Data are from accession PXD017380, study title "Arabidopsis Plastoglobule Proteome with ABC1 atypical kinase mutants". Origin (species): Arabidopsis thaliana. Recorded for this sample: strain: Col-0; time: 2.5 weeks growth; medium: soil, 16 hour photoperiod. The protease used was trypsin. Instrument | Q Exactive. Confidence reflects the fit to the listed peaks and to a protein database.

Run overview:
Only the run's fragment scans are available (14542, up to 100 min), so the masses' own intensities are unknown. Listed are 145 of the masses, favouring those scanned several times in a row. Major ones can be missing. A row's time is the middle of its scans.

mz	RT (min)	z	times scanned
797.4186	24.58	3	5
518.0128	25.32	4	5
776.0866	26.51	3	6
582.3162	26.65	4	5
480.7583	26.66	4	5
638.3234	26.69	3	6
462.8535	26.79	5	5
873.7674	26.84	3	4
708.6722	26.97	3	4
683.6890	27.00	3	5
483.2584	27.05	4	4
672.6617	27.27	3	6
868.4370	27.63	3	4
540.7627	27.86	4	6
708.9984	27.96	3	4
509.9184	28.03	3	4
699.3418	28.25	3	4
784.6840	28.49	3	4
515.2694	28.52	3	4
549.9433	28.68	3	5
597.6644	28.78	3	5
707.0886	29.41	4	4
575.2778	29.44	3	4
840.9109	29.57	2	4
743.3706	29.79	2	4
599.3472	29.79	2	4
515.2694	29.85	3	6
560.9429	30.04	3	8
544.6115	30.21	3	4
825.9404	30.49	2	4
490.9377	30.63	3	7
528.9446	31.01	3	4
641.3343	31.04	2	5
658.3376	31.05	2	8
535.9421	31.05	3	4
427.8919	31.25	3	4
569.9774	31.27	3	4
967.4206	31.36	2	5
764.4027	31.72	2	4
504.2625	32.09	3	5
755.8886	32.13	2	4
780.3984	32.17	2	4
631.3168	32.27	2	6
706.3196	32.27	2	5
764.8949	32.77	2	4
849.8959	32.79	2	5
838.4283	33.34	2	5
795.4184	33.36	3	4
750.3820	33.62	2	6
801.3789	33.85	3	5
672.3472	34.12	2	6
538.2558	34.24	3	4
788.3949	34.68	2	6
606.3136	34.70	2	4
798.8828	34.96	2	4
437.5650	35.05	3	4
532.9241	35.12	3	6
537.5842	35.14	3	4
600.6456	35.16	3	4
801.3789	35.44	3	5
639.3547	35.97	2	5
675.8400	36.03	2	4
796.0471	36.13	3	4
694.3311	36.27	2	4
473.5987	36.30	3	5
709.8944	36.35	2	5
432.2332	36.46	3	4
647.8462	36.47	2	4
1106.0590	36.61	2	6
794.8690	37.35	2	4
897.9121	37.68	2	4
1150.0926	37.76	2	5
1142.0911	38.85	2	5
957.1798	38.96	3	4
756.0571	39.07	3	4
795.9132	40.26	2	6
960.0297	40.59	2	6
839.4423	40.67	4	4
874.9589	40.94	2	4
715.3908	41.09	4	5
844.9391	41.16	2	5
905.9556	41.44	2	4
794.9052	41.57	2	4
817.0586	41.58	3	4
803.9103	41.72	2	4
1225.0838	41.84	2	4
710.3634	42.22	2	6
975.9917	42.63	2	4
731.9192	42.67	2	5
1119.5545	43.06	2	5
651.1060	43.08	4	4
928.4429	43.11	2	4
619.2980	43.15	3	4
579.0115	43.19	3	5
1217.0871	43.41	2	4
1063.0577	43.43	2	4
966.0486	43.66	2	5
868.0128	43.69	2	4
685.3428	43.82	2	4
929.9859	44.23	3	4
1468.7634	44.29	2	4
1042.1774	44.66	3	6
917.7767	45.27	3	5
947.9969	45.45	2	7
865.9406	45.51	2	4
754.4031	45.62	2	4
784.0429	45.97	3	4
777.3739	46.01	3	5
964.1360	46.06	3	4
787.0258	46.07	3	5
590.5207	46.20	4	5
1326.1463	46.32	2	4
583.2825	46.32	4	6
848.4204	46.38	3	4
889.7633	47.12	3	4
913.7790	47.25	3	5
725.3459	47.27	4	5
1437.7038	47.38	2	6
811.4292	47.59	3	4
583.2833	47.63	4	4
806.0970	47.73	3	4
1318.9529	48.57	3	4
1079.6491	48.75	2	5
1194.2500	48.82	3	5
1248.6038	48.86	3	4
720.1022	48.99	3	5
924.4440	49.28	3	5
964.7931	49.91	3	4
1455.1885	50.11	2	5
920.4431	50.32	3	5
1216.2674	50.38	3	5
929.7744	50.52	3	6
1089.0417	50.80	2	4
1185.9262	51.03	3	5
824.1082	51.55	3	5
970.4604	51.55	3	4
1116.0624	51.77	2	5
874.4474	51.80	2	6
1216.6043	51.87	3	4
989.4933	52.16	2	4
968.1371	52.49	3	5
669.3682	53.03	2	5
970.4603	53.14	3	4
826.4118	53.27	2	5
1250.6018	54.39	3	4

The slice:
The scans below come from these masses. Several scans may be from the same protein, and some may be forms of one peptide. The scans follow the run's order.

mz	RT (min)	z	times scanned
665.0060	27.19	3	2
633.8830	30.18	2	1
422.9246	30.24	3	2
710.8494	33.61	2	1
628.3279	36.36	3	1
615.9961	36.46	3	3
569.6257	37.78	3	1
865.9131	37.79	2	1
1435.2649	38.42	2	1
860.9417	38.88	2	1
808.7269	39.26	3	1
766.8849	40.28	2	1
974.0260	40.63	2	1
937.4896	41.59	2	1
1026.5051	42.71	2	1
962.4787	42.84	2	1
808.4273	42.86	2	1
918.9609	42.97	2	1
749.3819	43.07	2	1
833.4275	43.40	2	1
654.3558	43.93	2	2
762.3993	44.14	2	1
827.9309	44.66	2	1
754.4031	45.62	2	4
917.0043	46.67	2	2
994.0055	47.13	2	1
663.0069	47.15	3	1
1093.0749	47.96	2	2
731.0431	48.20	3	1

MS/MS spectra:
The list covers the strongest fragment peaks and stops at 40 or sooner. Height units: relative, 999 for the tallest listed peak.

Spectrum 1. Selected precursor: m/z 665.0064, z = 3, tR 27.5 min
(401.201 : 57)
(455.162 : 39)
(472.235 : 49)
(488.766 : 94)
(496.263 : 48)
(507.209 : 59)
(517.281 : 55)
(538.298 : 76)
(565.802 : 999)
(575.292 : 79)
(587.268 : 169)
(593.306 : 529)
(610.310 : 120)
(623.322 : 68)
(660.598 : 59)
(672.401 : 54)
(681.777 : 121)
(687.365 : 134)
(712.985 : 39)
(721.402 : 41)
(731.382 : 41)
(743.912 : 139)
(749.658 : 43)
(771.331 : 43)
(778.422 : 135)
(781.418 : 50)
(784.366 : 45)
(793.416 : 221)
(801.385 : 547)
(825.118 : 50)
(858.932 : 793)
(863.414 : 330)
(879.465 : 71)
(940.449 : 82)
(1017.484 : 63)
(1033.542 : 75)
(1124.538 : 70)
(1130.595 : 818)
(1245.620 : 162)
Identified fragments: 488.766 is y9 2+ | 507.209 is b4 | 517.281 is y10 2+ | 538.298 is PGPTGK internal | 565.802 is y11 2+ | 575.292 is y5-H2O | 593.306 is y5 | 623.322 is y12 2+ | 687.365 is y13 2+ | 721.402 is y6 | 743.912 is y14 2+ | 778.422 is y7 | 858.932 is y16 2+ | 863.414 is b7 | 879.465 is y8 | 1017.484 is b9 | 1033.542 is y10 | 1130.595 is y11 | 1245.620 is y12
Likeliest peptide: YIDDLKDPGPTGKPYSAR
Chance of being right: 99%
Protein: Fructose-1,6-bisphosphatase 1, chloroplastic (CFBP1, P25851)

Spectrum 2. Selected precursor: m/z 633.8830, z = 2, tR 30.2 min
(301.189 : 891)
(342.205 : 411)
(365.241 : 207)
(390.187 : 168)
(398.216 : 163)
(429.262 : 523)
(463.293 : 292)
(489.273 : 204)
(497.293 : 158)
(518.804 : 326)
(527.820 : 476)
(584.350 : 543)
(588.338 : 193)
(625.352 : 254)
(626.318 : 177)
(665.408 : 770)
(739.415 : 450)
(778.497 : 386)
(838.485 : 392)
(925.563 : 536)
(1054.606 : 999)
Identified fragments: 301.189 is y3 | 342.205 is b3 | 463.293 is y8 2+ | 489.273 is b4 | 497.293 is FLHV internal | 518.804 is y9-H2O 2+ | 584.350 is y10 2+ | 665.408 is y6 | 739.415 is b6 | 778.497 is y7 | 838.485 is b7 | 925.563 is y8 | 1054.606 is y9
Likeliest peptide: VLEFLHVKPGK
Chance of being right: 99%
Protein: Elongation factor P (EF-P) family protein (At3g08740, A0A654F590)

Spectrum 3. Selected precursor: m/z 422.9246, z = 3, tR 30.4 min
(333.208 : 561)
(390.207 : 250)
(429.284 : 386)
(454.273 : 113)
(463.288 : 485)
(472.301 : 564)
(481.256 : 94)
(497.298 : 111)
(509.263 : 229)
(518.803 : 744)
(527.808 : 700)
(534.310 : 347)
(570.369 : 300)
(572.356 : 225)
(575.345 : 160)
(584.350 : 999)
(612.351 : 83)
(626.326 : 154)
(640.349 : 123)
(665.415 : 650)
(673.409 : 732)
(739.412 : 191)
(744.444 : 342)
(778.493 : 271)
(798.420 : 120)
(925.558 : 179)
The same neutral mass as scan 2, at another charge and at about the same time. Shared peaks include scan 2's b6, y6, y7, y8, y8 2+ and y10 2+.
Identified fragments: 333.208 is y6 2+ | 390.207 is LEF internal | 429.284 is y4 | 463.288 is y8 2+ | 518.803 is y9-H2O 2+ | 527.808 is y9 2+ | 575.345 is y10-H2O 2+ | 584.350 is y10 2+ | 665.415 is y6 | 739.412 is b6 | 778.493 is y7 | 925.558 is y8
Likeliest peptide: VLEFLHVKPGK
Chance of being right: 99%
Protein: Elongation factor P (EF-P) family protein (At3g08740, A0A654F590)

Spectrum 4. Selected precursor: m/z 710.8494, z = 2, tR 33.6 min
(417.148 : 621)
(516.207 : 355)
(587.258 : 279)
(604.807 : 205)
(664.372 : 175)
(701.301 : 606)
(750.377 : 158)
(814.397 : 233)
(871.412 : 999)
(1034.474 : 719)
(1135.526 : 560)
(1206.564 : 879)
Identified fragments: 417.148 is y3 | 587.258 is y5 | 701.301 is y6 | 814.397 is y7 | 871.412 is y8 | 1034.474 is y9 | 1135.526 is y10 | 1206.564 is y11
Likeliest peptide: TLATYGINAVC[+57.0215]TH
Chance of being right: 99%
Protein: Cytochrome b6-f complex iron-sulfur subunit, chloroplastic (petC, Q9ZR03)

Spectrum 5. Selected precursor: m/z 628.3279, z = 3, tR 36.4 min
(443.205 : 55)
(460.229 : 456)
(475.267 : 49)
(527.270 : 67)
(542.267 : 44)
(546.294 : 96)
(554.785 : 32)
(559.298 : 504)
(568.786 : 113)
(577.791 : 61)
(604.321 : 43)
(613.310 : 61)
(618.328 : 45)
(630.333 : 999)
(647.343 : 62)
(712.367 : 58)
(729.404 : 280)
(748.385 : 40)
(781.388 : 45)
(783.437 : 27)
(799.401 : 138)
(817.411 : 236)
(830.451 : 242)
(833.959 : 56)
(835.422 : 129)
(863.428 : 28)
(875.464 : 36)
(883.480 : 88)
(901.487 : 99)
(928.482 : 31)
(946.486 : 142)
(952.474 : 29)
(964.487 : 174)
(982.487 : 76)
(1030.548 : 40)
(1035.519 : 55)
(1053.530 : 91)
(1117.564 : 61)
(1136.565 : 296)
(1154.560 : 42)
Identified fragments: 443.205 is y4-NH3 | 460.229 is y4 | 542.267 is y5-NH3 | 546.294 is b5 | 559.298 is y5 | 613.310 is y6-NH3 | 630.333 is y6 | 647.343 is b6 | 712.367 is y7-NH3 | 729.404 is y7 | 748.385 is b7 | 817.411 is b8-H2O | 830.451 is y8 | 835.422 is b8 | 883.480 is y9-H2O | 901.487 is y9 | 964.487 is b9-H2O | 982.487 is b9 | 1030.548 is y10-H2O | 1035.519 is b10-H2O | 1053.530 is b10 | 1117.564 is y11-H2O | 1136.565 is b11-H2O | 1154.560 is b11
Likeliest peptide: TPIYATTSFATVAVGNNR
Chance of being right: 98%
Protein: Photosynthetic NDH subunit of lumenal location 1, chloroplastic (PNSL1, O80634)

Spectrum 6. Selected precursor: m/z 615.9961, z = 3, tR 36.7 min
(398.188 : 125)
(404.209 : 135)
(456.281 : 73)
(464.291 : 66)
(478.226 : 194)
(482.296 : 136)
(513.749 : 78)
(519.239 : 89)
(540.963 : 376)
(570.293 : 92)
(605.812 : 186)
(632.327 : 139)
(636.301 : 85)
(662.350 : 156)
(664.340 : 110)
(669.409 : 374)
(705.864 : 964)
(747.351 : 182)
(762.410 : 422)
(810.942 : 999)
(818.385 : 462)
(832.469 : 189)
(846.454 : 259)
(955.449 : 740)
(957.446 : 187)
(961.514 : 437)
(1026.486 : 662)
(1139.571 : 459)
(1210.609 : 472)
Identified fragments: 404.209 is y4 | 478.226 is y9 2+ | 482.296 is PLSLA internal | 513.749 is y10 2+ | 519.239 is y5 | 540.963 is y16 3+ | 570.293 is y11 2+ | 605.812 is y12 2+ | 632.327 is y6 | 662.350 is y13 2+ | 705.864 is y14 2+ | 747.351 is y7 | 762.410 is y15 2+ | 810.942 is y16 2+ | 818.385 is y8 | 846.454 is y17 2+ | 955.449 is y9 | 1026.486 is y10 | 1139.571 is y11 | 1210.609 is y12
Likeliest peptide: GPAPLSLALAHADIDEAGK
Chance of being right: 99%
Protein: Cytochrome b6-f complex iron-sulfur subunit, chloroplastic (petC, Q9ZR03)

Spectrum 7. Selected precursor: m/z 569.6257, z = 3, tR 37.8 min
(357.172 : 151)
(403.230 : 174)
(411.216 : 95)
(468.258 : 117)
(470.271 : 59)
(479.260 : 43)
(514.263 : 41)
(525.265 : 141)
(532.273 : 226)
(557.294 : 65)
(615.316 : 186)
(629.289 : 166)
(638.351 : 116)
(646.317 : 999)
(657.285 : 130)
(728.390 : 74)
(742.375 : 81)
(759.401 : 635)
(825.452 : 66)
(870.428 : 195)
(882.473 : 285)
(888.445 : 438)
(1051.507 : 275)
Identified fragments: 403.230 is y3 | 514.263 is y4-H2O | 532.273 is y4 | 557.294 is b5 | 629.289 is y5-NH3 | 638.351 is b6-H2O | 646.317 is y5 | 742.375 is y6-NH3 | 759.401 is y6 | 870.428 is y7-H2O | 888.445 is y7 | 1051.507 is y8
Likeliest peptide: VQELSVYEINELDR
Chance of being right: 99%
Protein: Allene oxide cyclase 2, chloroplastic (AOC2, Q9LS02)

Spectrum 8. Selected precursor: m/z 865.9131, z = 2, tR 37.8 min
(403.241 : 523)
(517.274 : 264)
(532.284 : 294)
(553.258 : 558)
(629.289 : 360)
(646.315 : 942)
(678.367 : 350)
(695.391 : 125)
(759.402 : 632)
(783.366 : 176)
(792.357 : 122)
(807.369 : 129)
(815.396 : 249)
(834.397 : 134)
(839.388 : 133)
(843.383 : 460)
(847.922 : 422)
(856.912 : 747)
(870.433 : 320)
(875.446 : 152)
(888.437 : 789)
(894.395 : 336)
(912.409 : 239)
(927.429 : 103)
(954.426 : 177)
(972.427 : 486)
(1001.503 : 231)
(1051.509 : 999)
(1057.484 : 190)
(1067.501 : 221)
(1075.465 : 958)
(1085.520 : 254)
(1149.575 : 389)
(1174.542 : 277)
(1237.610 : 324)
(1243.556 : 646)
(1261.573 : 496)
Identified fragments: 532.284 is y4 | 629.289 is y5-NH3 | 646.315 is y5 | 759.402 is y6 | 807.369 is y13-H2O 2+ | 856.912 is prec-H2O 2+ | 894.395 is y7-H2O | 912.409 is y7 | 954.426 is b8-H2O | 972.427 is b8 | 1067.501 is b9-H2O | 1075.465 is y8 | 1085.520 is b9 | 1174.542 is y9 | 1243.556 is y10-H2O | 1261.573 is y10
Likeliest peptide: VQELSVYEINELDR, carrying an aluminium ion in place of three protons (+23.958 Da) at an undetermined site
Chance of being right: 40%
Protein: Allene oxide cyclase 2, chloroplastic (AOC2, Q9LS02), if the peptide is right

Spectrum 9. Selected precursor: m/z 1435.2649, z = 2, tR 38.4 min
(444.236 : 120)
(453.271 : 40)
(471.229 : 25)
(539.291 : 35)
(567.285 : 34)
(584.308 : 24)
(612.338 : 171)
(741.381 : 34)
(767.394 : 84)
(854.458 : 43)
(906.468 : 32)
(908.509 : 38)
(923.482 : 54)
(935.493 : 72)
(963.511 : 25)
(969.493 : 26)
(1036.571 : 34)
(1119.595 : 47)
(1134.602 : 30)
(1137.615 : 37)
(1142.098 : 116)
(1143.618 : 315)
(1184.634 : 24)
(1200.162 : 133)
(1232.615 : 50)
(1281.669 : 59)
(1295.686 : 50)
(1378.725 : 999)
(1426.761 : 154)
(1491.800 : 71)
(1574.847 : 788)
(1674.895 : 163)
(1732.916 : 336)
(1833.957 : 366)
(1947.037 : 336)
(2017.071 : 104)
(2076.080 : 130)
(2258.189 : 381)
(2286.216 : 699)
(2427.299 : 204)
Identified fragments: 453.271 is LPLE internal | 471.229 is b5 | 567.285 is b6-NH3 | 584.308 is b6 | 612.338 is y6 | 741.381 is y7 | 854.458 is y8 | 906.468 is b9-NH3 | 923.482 is b9 | 969.493 is y9 | 1036.571 is b10 | 1119.595 is b11-H2O | 1134.602 is y22-H2O 2+ | 1137.615 is b11 | 1143.618 is y22 2+ | 1184.634 is y11 | 1200.162 is y23 2+ | 1281.669 is y12 | 1295.686 is b13 | 1378.725 is y13 | 1426.761 is prec-NH3 2+ | 1491.800 is b15 | 1574.847 is y15 | 1732.916 is y17 | 1833.957 is y18 | 1947.037 is y19 | 2076.080 is y20 | 2258.189 is b22 | 2286.216 is y22
Likeliest peptide: GLANDLPLELTGTPVPPSKDIEPAPEAK
Chance of being right: 99%
Protein: Allene oxide cyclase 2, chloroplastic (AOC2, Q9LS02)

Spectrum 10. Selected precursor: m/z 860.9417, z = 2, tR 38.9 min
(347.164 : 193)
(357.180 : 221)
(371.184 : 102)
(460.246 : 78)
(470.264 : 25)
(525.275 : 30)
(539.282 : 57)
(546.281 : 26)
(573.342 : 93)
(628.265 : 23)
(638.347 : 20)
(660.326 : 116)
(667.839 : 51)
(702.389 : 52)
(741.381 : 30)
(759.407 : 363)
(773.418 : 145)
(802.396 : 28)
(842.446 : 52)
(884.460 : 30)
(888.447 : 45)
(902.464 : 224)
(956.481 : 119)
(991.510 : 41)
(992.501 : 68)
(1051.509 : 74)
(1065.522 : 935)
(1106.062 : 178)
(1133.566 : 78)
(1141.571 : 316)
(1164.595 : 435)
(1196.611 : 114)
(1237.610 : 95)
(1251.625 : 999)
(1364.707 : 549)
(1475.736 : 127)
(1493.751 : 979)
Compared with scan 7, this peptide measures about 14.01 Da heavier. Moved by the same mass: that scan's y4 to 546.281, y5 to 660.326, y6 to 773.418, y7 to 902.464, y8 to 1065.522.
Identified fragments: 357.180 is b3 | 470.264 is b4 | 539.282 is b5-H2O | 546.281 is y4 | 638.347 is b6-H2O | 660.326 is y5 | 773.418 is y6 | 802.396 is b7-NH3 | 884.460 is y7-H2O | 902.464 is y7 | 1065.522 is y8 | 1164.595 is y9 | 1251.625 is y10 | 1364.707 is y11 | 1475.736 is y12-H2O | 1493.751 is y12
Likeliest peptide: VQELSVYEINE[+14.0157]LDR
Chance of being right: 50%
Other candidates: VQELSVYEINELD[+14.0157]R 30%
Same sequence; the site is what is uncertain.
Protein: Allene oxide cyclase 2, chloroplastic (AOC2, Q9LS02)

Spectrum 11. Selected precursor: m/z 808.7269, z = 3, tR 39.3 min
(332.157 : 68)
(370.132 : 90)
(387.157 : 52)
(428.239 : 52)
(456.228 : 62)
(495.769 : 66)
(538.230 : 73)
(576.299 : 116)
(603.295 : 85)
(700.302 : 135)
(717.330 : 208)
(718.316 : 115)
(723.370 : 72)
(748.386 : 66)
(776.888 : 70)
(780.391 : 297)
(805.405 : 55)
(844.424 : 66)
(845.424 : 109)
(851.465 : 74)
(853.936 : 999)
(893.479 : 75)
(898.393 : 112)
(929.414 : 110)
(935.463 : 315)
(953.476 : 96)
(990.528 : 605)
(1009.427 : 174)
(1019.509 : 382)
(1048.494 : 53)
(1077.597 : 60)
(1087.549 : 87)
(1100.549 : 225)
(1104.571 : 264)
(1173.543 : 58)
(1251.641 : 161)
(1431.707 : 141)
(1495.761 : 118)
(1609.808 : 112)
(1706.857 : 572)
Identified fragments: 370.132 is b5-NH3 | 456.228 is PGGPF internal | 495.769 is y9 2+ | 538.230 is b7-NH3 | 576.299 is y5 | 603.295 is PFFNP internal | 700.302 is b8-H2O | 718.316 is b8 | 723.370 is y6 | 748.386 is y13 2+ | 776.888 is y14 2+ | 780.391 is y7 | 805.405 is y15 2+ | 845.424 is y16-NH3 2+ | 853.936 is y16 2+ | 893.479 is y8 | 929.414 is b11 | 935.463 is y17 2+ | 990.528 is y9 | 1019.509 is y19 2+ | 1087.549 is y10-NH3 | 1104.571 is y10 | 1173.543 is b13 | 1251.641 is y11 | 1495.761 is y13 | 1609.808 is y15 | 1706.857 is y16
Likeliest peptide: AGSGNPAYPGGPFFNPLGFGKDEK
Chance of being right: 99%
Protein: Photosystem I chlorophyll a/b-binding protein 3-1, chloroplastic (LHCA3, Q9SY97)

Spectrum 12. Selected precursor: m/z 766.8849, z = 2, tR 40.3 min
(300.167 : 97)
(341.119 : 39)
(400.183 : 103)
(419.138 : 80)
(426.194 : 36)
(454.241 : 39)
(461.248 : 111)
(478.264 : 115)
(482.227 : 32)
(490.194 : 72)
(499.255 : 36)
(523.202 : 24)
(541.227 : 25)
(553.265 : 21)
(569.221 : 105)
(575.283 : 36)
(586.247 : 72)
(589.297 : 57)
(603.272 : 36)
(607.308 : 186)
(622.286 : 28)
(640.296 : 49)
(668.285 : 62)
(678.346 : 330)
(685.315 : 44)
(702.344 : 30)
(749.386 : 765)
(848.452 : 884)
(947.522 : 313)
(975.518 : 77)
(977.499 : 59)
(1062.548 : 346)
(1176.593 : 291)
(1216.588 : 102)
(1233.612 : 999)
Identified fragments: 400.183 is LGND internal | 478.264 is y3 | 490.194 is AAEW[+31.9898] internal | 569.221 is b6-NH3 | 586.247 is b6 | 589.297 is y4-H2O | 607.308 is y4 | 668.285 is b7-NH3 | 678.346 is y5 | 685.315 is b7 | 749.386 is y6 | 848.452 is y7 | 947.522 is y8 | 1062.548 is y9 | 1176.593 is y10 | 1216.588 is y11-NH3 | 1233.612 is y11
Likeliest peptide: DALGNDVVAAEW[+31.9898]LK
Chance of being right: 90%
Protein: Cytochrome b6-f complex iron-sulfur subunit, chloroplastic (petC, Q9ZR03)

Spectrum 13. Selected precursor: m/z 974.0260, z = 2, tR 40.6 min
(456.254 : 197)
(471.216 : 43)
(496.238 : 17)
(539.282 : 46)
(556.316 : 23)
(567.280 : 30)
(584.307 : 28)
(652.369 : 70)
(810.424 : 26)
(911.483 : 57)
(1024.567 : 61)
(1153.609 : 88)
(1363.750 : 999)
Identified fragments: 456.254 is y4 | 471.216 is b5 | 567.280 is b6-NH3 | 584.307 is b6 | 652.369 is y6 | 810.424 is y8 | 911.483 is y9 | 1024.567 is y10 | 1153.609 is y11 | 1363.750 is y13
Likeliest peptide: GLANDLPLELTGTPVPPS[+27.9949]K
Chance of being right: 40%
Protein: Allene oxide cyclase 2, chloroplastic (AOC2, Q9LS02), if the peptide is right

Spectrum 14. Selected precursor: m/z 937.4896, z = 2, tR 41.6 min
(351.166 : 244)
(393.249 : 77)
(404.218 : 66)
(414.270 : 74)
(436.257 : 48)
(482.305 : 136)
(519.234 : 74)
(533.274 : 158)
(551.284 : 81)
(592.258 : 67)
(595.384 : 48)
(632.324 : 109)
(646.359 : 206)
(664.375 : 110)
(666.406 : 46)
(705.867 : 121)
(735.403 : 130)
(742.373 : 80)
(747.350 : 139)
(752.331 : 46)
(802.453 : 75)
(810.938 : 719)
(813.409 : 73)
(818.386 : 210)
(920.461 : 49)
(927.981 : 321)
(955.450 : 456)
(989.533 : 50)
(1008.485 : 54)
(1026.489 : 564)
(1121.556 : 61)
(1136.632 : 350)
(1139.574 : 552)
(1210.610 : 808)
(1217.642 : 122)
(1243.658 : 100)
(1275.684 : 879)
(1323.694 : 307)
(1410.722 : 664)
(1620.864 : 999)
Against scan 6, the neutral mass is about 28.00 Da heavier. Recurring here: that scan's y7, y8, y9, y10, y11, y12, y14 2+ and y16 2+.
Identified fragments: 351.166 is b4 | 404.218 is y4 | 519.234 is y5 | 533.274 is b6-H2O | 551.284 is b6 | 595.384 is PLSLAL internal | 632.324 is y6 | 646.359 is b7-H2O | 664.375 is b7 | 705.867 is y14 2+ | 735.403 is b8 | 747.350 is y7 | 810.938 is y16 2+ | 818.386 is y8 | 955.450 is y9 | 1008.485 is y10-H2O | 1026.489 is y10 | 1121.556 is y11-H2O | 1139.574 is y11 | 1210.610 is y12 | 1323.694 is y13 | 1410.722 is y14 | 1620.864 is y16
Likeliest peptide: [+27.9949]-GPAPLSLALAHADIDEAGK
Chance of being right: 85%
Protein: Cytochrome b6-f complex iron-sulfur subunit, chloroplastic (petC, Q9ZR03)

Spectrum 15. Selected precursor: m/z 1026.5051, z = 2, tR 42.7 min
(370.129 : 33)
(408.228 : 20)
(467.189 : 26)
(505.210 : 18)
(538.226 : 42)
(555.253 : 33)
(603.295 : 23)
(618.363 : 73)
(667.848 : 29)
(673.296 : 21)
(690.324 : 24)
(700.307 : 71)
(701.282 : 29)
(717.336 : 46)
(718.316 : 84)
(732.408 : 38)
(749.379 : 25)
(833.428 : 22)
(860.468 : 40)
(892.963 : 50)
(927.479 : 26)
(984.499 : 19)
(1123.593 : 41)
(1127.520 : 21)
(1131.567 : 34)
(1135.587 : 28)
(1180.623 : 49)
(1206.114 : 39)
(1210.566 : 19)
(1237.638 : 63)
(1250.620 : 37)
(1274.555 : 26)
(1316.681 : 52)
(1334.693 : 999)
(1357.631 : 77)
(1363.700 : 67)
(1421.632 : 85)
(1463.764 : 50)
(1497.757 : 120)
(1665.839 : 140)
Against scan 11, this peptide measures about 372.16 Da lighter. The peaks in common include that scan's b8. Shifted by that mass: scan 11's y7 to 408.228 (y4 here), y9 to 618.363 (y6 here), y10 to 732.408 (y7 here), y13 to 1123.593 (y10 here), y15 to 1237.638 (y12 here).
Identified fragments: 408.228 is y4 | 467.189 is b6-NH3 | 538.226 is b7-NH3 | 555.253 is b7 | 603.295 is PFFNP internal | 618.363 is y6 | 667.848 is y13 2+ | 690.324 is a8 | 700.307 is b8-H2O | 701.282 is b8-NH3 | 718.316 is b8 | 732.408 is y7 | 749.379 is y14 2+ | 833.428 is y16 2+ | 1123.593 is y10 | 1180.623 is y11 | 1237.638 is y12 | 1334.693 is y13 | 1497.757 is y14 | 1665.839 is y16
Likeliest peptide: AGSGNPAYPGGPFFNPLGFGK
Chance of being right: 90%
Protein: Photosystem I chlorophyll a/b-binding protein 3-1, chloroplastic (LHCA3, Q9SY97)

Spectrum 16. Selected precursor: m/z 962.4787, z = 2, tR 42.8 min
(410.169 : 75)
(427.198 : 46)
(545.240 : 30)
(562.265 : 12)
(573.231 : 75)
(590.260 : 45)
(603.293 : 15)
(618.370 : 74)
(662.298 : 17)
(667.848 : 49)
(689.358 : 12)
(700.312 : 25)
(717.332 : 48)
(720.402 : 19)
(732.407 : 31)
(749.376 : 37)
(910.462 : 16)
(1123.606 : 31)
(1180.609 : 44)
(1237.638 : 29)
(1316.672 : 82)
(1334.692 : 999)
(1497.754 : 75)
Relative to scan 15, the neutral mass is about 128.05 Da lighter. Shared peaks include scan 15's y7, y10, y11, y12, y13, y13 2+, y14 and y14 2+. Moved by the same mass: that scan's b7 to 427.198 (b5 here), b8 to 590.260 (b6 here).
Identified fragments: 410.169 is b5-NH3 | 427.198 is b5 | 562.265 is a6 | 573.231 is b6-NH3 | 590.260 is b6 | 603.293 is PFFNP internal | 618.370 is y6 | 667.848 is y13 2+ | 732.407 is y7 | 749.376 is y14 2+ | 1123.606 is y10 | 1180.609 is y11 | 1237.638 is y12 | 1334.692 is y13 | 1497.754 is y14
Likeliest peptide: SGNPAYPGGPFFNPLGFGK
Chance of being right: 90%
Protein: Photosystem I chlorophyll a/b-binding protein 3-1, chloroplastic (LHCA3, Q9SY97)

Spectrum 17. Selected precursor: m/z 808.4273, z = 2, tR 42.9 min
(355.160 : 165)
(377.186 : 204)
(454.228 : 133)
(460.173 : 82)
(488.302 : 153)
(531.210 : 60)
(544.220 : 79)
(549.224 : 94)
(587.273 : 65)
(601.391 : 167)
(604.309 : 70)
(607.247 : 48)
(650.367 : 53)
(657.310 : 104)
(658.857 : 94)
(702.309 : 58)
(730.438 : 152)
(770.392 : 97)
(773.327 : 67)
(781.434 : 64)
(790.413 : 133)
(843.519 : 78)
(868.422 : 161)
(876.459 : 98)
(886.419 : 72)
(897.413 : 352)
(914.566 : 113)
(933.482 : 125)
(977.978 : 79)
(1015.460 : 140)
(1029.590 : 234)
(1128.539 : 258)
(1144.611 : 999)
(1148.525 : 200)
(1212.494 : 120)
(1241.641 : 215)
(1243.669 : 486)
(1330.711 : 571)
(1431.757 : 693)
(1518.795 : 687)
Identified fragments: 355.160 is b4-H2O | 454.228 is b5-H2O | 488.302 is y4 | 587.273 is b6 | 601.391 is y5 | 730.438 is y6 | 773.327 is b8 | 843.519 is y7 | 886.419 is b9 | 914.566 is y8 | 1015.460 is b10 | 1029.590 is y9 | 1128.539 is b11 | 1144.611 is y10 | 1241.641 is b12 | 1243.669 is y11 | 1330.711 is y12 | 1431.757 is y13 | 1518.795 is y14
Likeliest peptide: PSTSVDDALELLVEK
Chance of being right: 99%
Protein: CBS domain-containing protein CBSX2, chloroplastic (CBSX2, Q9C5D0)

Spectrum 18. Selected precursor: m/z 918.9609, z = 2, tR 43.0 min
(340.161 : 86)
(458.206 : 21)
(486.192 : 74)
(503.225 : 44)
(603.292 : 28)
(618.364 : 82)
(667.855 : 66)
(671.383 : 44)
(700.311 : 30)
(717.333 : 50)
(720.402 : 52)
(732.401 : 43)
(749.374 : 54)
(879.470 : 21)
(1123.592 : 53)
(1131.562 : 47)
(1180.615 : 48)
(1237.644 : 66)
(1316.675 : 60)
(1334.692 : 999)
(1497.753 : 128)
Compared with scan 16, the neutral mass is about 87.04 Da lighter. Recurring here: scan 16's y7, y10, y11, y12, y13, y13 2+, y14 and y14 2+. Shifted by that mass: that scan's b5 to 340.161 (b4 here), b6 to 503.225 (b5 here).
Identified fragments: 340.161 is b4 | 486.192 is b5-NH3 | 503.225 is b5 | 603.292 is PFFNP internal | 618.364 is y6 | 667.855 is y13 2+ | 732.401 is y7 | 749.374 is y14 2+ | 879.470 is y8 | 1123.592 is y10 | 1180.615 is y11 | 1237.644 is y12 | 1334.692 is y13 | 1497.753 is y14
Likeliest peptide: GNPAYPGGPFFNPLGFGK
Chance of being right: 90%
Protein: Photosystem I chlorophyll a/b-binding protein 3-1, chloroplastic (LHCA3, Q9SY97)

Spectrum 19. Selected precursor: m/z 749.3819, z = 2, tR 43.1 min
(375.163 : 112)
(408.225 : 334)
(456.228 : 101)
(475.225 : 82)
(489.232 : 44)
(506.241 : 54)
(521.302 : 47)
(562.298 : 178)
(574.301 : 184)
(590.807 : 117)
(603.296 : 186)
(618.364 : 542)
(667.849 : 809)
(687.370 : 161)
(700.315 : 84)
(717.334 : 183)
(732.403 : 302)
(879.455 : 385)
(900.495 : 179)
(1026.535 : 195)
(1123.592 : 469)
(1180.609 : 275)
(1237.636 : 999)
Against scan 18, this peptide measures about 339.16 Da lighter. The peaks in common include that scan's y6, y7, y8, y10, y11, y12 and y13 2+.
Identified fragments: 375.163 is b4 | 408.225 is y4 | 506.241 is PFFN internal | 521.302 is y5 | 562.298 is y10 2+ | 590.807 is y11 2+ | 618.364 is y6 | 667.849 is y13 2+ | 732.403 is y7 | 879.455 is y8 | 1026.535 is y9 | 1123.592 is y10 | 1180.609 is y11 | 1237.636 is y12
Likeliest peptide: YPGGPFFNPLGFGK
Chance of being right: 99%
Protein: Photosystem I chlorophyll a/b-binding protein 3-1, chloroplastic (LHCA3, Q9SY97)

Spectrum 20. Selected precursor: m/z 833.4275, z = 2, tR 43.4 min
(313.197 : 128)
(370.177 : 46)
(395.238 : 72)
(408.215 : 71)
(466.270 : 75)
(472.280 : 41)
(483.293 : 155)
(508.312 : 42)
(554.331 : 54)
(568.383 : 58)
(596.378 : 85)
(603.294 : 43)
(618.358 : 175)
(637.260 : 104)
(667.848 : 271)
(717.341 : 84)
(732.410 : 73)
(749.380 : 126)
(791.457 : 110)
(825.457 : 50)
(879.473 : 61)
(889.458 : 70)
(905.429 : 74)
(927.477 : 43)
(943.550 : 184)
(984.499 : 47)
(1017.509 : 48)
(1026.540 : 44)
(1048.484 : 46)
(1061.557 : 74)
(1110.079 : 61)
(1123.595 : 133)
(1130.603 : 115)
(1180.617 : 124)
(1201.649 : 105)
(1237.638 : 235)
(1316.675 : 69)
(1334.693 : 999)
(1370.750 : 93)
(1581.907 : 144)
Against scan 19, the neutral mass is about 168.09 Da heavier. The peaks in common include scan 19's y6, y7, y8, y9, y10, y11, y12 and y13 2+.
Identified fragments: 603.294 is PFFNP internal | 618.358 is y6 | 667.848 is y13 2+ | 732.410 is y7 | 749.380 is y14 2+ | 879.473 is y8 | 1026.540 is y9 | 1048.484 is b10 | 1123.595 is y10 | 1180.617 is y11 | 1237.638 is y12 | 1334.693 is y13
Likeliest peptide: PAYPGGPFFNPLGFGK
Chance of being right: 99%
Protein: Photosystem I chlorophyll a/b-binding protein 3-1, chloroplastic (LHCA3, Q9SY97)

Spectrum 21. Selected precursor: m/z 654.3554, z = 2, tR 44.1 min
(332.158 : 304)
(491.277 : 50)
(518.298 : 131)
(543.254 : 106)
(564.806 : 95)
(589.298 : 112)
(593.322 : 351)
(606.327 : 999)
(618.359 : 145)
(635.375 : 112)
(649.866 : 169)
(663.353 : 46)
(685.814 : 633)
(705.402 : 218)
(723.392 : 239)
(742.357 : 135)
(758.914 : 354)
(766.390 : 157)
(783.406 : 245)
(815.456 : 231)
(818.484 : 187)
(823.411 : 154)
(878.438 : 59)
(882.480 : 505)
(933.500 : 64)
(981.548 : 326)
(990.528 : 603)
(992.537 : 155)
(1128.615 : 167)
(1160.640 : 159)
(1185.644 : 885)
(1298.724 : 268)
Identified fragments: 589.298 is y5-NH3 | 606.327 is y5 | 705.402 is y6 | 818.484 is y7 | 933.500 is y8 | 990.528 is y9 | 1160.640 is y11
Likeliest peptide: FGLGDLVPFTNK
Chance of being right: 99%
Protein: Allene oxide cyclase 2, chloroplastic (AOC2, Q9LS02) (or a close relative)

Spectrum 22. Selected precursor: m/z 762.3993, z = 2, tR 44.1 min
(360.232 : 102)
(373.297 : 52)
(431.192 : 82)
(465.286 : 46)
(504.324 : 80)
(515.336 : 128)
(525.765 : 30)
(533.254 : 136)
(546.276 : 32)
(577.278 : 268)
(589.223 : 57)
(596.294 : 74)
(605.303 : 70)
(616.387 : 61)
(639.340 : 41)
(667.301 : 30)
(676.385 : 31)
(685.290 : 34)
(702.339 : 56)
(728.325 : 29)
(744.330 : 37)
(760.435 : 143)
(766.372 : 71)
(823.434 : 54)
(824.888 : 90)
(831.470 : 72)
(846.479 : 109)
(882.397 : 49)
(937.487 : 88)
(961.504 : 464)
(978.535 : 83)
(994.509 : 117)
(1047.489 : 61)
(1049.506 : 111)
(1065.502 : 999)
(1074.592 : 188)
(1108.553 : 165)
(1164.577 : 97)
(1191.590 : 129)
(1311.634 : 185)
Identified fragments: 360.232 is b3 | 431.192 is W[+15.9949]VE internal | 533.254 is y8 2+ | 546.276 is FVPW[+15.9949] internal | 667.301 is y5 | 766.372 is y6 | 1047.489 is y8-H2O | 1065.502 is y8 | 1164.577 is y9 | 1311.634 is y10
Likeliest peptide: VLFVPW[+15.9949]VETDFR
Chance of being right: 30%
Other candidates: VLFVP[+15.9949]WVETDFR 10%
Same sequence; the site is what is uncertain.
Protein: Cytochrome b6-f complex iron-sulfur subunit, chloroplastic (petC, Q9ZR03), if the peptide is right

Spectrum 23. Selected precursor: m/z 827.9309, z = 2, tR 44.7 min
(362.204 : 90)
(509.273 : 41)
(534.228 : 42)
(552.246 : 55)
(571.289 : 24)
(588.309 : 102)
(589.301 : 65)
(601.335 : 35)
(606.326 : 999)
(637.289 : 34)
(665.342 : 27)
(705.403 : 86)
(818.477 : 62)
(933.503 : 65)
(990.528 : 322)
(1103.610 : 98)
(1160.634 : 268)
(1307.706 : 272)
Relative to scan 21, this peptide measures about 347.15 Da heavier. The peaks in common include that scan's y5, y6, y7, y8, y9 and y11.
Identified fragments: 362.204 is y3 | 509.273 is y4 | 552.246 is b5 | 588.309 is y5-H2O | 589.301 is y5-NH3 | 601.335 is b6-CH4SO | 606.326 is y5 | 665.342 is b6 | 705.403 is y6 | 818.477 is y7 | 933.503 is y8 | 990.528 is y9 | 1103.610 is y10 | 1160.634 is y11 | 1307.706 is y12
Likeliest peptide: SLM[+15.9949]FGLGDLVPFTNK
Chance of being right: 99%
Protein: Allene oxide cyclase 2, chloroplastic (AOC2, Q9LS02)

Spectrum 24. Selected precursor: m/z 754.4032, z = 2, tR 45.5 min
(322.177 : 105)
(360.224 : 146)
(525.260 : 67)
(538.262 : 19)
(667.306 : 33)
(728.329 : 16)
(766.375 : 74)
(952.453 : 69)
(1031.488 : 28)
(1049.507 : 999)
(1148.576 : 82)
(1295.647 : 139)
Identified fragments: 360.224 is b3 | 525.260 is y8 2+ | 538.262 is y4 | 667.306 is y5 | 728.329 is PWVETD internal | 766.375 is y6 | 952.453 is y7 | 1031.488 is y8-H2O | 1049.507 is y8 | 1148.576 is y9 | 1295.647 is y10
Likeliest peptide: VLFVPWVETDFR
Chance of being right: 99%
Protein: Cytochrome b6-f complex iron-sulfur subunit, chloroplastic (petC, Q9ZR03)

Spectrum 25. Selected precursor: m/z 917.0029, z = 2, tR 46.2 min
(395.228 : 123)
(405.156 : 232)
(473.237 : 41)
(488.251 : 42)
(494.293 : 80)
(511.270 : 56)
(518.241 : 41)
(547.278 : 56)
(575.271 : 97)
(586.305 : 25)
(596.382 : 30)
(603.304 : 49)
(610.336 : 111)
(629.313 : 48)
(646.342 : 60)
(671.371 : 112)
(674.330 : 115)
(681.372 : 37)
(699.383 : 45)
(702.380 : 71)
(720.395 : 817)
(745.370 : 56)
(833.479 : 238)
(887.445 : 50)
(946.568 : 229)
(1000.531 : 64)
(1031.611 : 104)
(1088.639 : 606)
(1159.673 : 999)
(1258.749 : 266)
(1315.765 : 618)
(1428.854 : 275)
Identified fragments: 518.241 is b4 | 575.271 is b5 | 646.342 is a6 | 674.330 is b6 | 1159.673 is y9 | 1258.749 is y10 | 1315.765 is y11
Likeliest peptide: FPLC[+57.0215]GVFIDKHKMLK
Chance of being right: 55%
Other candidates: FPC[+57.0215]LGVFIDKHKMLK 5%
The order of two neighbouring residues is in doubt.
Protein: Histone acetyltransferase HAC2 (HAC2, Q9FYH1), if the peptide is right

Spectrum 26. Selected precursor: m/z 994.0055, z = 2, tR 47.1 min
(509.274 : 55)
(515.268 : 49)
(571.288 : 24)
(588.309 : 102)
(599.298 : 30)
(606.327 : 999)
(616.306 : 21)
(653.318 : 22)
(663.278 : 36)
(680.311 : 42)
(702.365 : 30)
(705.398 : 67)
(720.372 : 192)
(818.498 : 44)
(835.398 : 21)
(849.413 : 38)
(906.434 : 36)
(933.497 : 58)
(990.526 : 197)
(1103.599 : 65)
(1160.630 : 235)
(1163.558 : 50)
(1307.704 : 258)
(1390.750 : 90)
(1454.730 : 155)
Against scan 23, this peptide measures about 332.15 Da heavier. Recurring here: scan 23's y4, y5, y6, y8, y9, y10, y11 and y12.
Identified fragments: 509.274 is y4 | 515.268 is b5-H2O | 588.309 is y5-H2O | 606.327 is y5 | 616.306 is b6-CH4SO | 663.278 is b6-NH3 | 680.311 is b6 | 705.398 is y6 | 933.497 is y8 | 990.526 is y9 | 1103.599 is y10 | 1160.630 is y11 | 1307.704 is y12 | 1454.730 is y13
Likeliest peptide: NAFSLM[+15.9949]FGLGDLVPFTNK
Chance of being right: 99%
Protein: Allene oxide cyclase 2, chloroplastic (AOC2, Q9LS02)

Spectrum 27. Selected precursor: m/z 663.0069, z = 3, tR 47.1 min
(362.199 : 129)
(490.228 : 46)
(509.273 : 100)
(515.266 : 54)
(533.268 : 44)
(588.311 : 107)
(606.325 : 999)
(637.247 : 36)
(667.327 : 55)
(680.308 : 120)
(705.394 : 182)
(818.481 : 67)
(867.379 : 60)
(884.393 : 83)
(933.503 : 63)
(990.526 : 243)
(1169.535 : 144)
Same neutral mass as scan 26, in a different charge state and at about the same time. Shared peaks include that scan's b6, y4, y5, y6, y8 and y9.
Identified fragments: 362.199 is y3 | 509.273 is y4 | 515.266 is b5-H2O | 533.268 is b5 | 588.311 is y5-H2O | 606.325 is y5 | 680.308 is b6 | 705.394 is y6 | 818.481 is y7 | 867.379 is b8-NH3 | 884.393 is b8 | 933.503 is y8 | 990.526 is y9 | 1169.535 is b11
Likeliest peptide: NAFSLM[+15.9949]FGLGDLVPFTNK
Chance of being right: 99%
Protein: Allene oxide cyclase 2, chloroplastic (AOC2, Q9LS02)

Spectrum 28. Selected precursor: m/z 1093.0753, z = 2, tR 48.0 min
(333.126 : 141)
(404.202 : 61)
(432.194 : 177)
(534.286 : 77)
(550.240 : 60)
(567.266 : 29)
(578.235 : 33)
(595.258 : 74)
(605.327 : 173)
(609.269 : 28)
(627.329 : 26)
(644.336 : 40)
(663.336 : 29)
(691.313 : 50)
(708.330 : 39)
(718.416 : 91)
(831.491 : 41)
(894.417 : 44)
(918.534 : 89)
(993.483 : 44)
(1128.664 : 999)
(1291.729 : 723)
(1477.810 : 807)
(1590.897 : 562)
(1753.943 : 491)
Identified fragments: 333.126 is b3 | 432.194 is b4 | 534.286 is y6 | 578.235 is b5-NH3 | 595.258 is b5 | 605.327 is y7 | 691.313 is b6-NH3 | 708.330 is b6 | 718.416 is y8 | 831.491 is y9 | 894.417 is b7 | 918.534 is y10 | 993.483 is b8-CH4SO | 1128.664 is y12 | 1291.729 is y13 | 1477.810 is y14 | 1590.897 is y15 | 1753.943 is y16
Likeliest peptide: M[+15.9949]ANVYLWYPLSIIAGGTTAK
Chance of being right: 99%
Protein: Protein HHL1, chloroplastic (HHL1, Q8LDL0)

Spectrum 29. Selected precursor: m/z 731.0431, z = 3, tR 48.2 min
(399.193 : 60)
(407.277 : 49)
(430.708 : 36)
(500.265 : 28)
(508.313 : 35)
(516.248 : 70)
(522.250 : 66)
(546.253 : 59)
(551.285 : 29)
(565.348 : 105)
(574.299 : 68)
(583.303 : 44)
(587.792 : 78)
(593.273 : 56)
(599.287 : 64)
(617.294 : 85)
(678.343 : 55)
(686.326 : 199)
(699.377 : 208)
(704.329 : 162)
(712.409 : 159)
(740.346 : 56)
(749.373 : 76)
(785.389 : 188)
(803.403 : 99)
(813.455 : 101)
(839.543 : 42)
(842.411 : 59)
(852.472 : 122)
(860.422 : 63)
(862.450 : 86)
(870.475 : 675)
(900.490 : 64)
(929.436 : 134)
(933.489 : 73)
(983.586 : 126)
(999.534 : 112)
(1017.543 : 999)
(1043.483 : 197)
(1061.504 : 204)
Identified fragments: 399.193 is b4 | 500.265 is y9-H2O 2+ | 508.313 is y4 | 516.248 is PAEFA internal | 546.253 is b5 | 565.348 is y5 | 599.287 is b6-H2O | 617.294 is b6 | 686.326 is b7-H2O | 704.329 is b7 | 712.409 is y6 | 785.389 is b8-H2O | 803.403 is b8 | 813.455 is y7 | 842.411 is b9-H2O | 852.472 is y8-H2O | 860.422 is b9 | 870.475 is y8 | 929.436 is b10-H2O | 999.534 is y9-H2O | 1017.543 is y9 | 1043.483 is b11-H2O | 1061.504 is b11
Likeliest peptide: TPAEFASVGSNIFGTFGTFLK
Chance of being right: 99%
Protein: Glutathione S-transferase DHAR1, mitochondrial (DHAR1, Q9FWR4)

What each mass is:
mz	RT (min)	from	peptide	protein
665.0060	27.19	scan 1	YIDDLKDPGPTGKPYSAR	CFBP1
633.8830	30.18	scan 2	VLEFLHVKPGK	Elongation factor P (EF-P) family protein (A0A654F590)
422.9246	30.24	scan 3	VLEFLHVKPGK	Elongation factor P (EF-P) family protein (A0A654F590)
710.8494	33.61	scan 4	TLATYGINAVC[+57.0215]TH	petC
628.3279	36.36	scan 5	TPIYATTSFATVAVGNNR	PNSL1
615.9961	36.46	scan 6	GPAPLSLALAHADIDEAGK	petC
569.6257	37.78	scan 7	VQELSVYEINELDR	AOC2
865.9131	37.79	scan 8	VQELSVYEINELDR with an aluminium ion in place of three protons (+23.958 Da) (unlocalised) (only a guess)	AOC2, if the peptide is right
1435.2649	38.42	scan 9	GLANDLPLELTGTPVPPSKDIEPAPEAK	AOC2
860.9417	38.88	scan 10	VQELSVYEINE[+14.0157]LDR (site uncertain)	AOC2
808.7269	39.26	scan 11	AGSGNPAYPGGPFFNPLGFGKDEK	LHCA3
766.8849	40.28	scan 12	DALGNDVVAAEW[+31.9898]LK	petC
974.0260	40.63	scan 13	GLANDLPLELTGTPVPPS[+27.9949]K (only a guess)	AOC2, if the peptide is right
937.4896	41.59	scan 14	[+27.9949]-GPAPLSLALAHADIDEAGK	petC
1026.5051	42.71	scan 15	AGSGNPAYPGGPFFNPLGFGK	LHCA3
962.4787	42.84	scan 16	SGNPAYPGGPFFNPLGFGK	LHCA3
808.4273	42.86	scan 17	PSTSVDDALELLVEK	CBSX2
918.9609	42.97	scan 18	GNPAYPGGPFFNPLGFGK	LHCA3
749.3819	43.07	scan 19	YPGGPFFNPLGFGK	LHCA3
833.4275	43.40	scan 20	PAYPGGPFFNPLGFGK	LHCA3
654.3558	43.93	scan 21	FGLGDLVPFTNK	AOC2 (or a close relative)
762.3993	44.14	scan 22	VLFVPW[+15.9949]VETDFR (only a guess)	petC, if the peptide is right
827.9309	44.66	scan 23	SLM[+15.9949]FGLGDLVPFTNK	AOC2
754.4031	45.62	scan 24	VLFVPWVETDFR	petC
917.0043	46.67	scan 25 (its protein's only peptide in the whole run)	FPLC[+57.0215]GVFIDKHKMLK (uncertain)	HAC2, if the peptide is right (rests on one peptide)
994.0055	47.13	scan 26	NAFSLM[+15.9949]FGLGDLVPFTNK	AOC2
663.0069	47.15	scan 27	NAFSLM[+15.9949]FGLGDLVPFTNK	AOC2
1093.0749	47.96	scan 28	M[+15.9949]ANVYLWYPLSIIAGGTTAK	HHL1
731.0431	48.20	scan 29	TPAEFASVGSNIFGTFGTFLK	DHAR1

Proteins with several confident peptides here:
- Scans 4, 6, 12, 14 and 24: 4 peptides of Cytochrome b6-f complex iron-sulfur subunit, chloroplastic (petC, Q9ZR03). These scans cover residues 107-120, 147-159 and 191-221 of its 229 residues. Scan 22 may belong here too.
- Scans 7, 9, 10, 21, 23, 26 and 27: 5 peptides of Allene oxide cyclase 2, chloroplastic (AOC2, Q9LS02). These scans cover residues 81-94, 102-119 and 213-240 of its 253 residues. 1 of the peptides could also come from a close relative. Scans 8 and 13 may belong here too.
- Scans 11, 15, 16, 18, 19 and 20: 6 peptides of Photosystem I chlorophyll a/b-binding protein 3-1, chloroplastic (LHCA3, Q9SY97). These scans cover residues 193-216 of its 273 residues.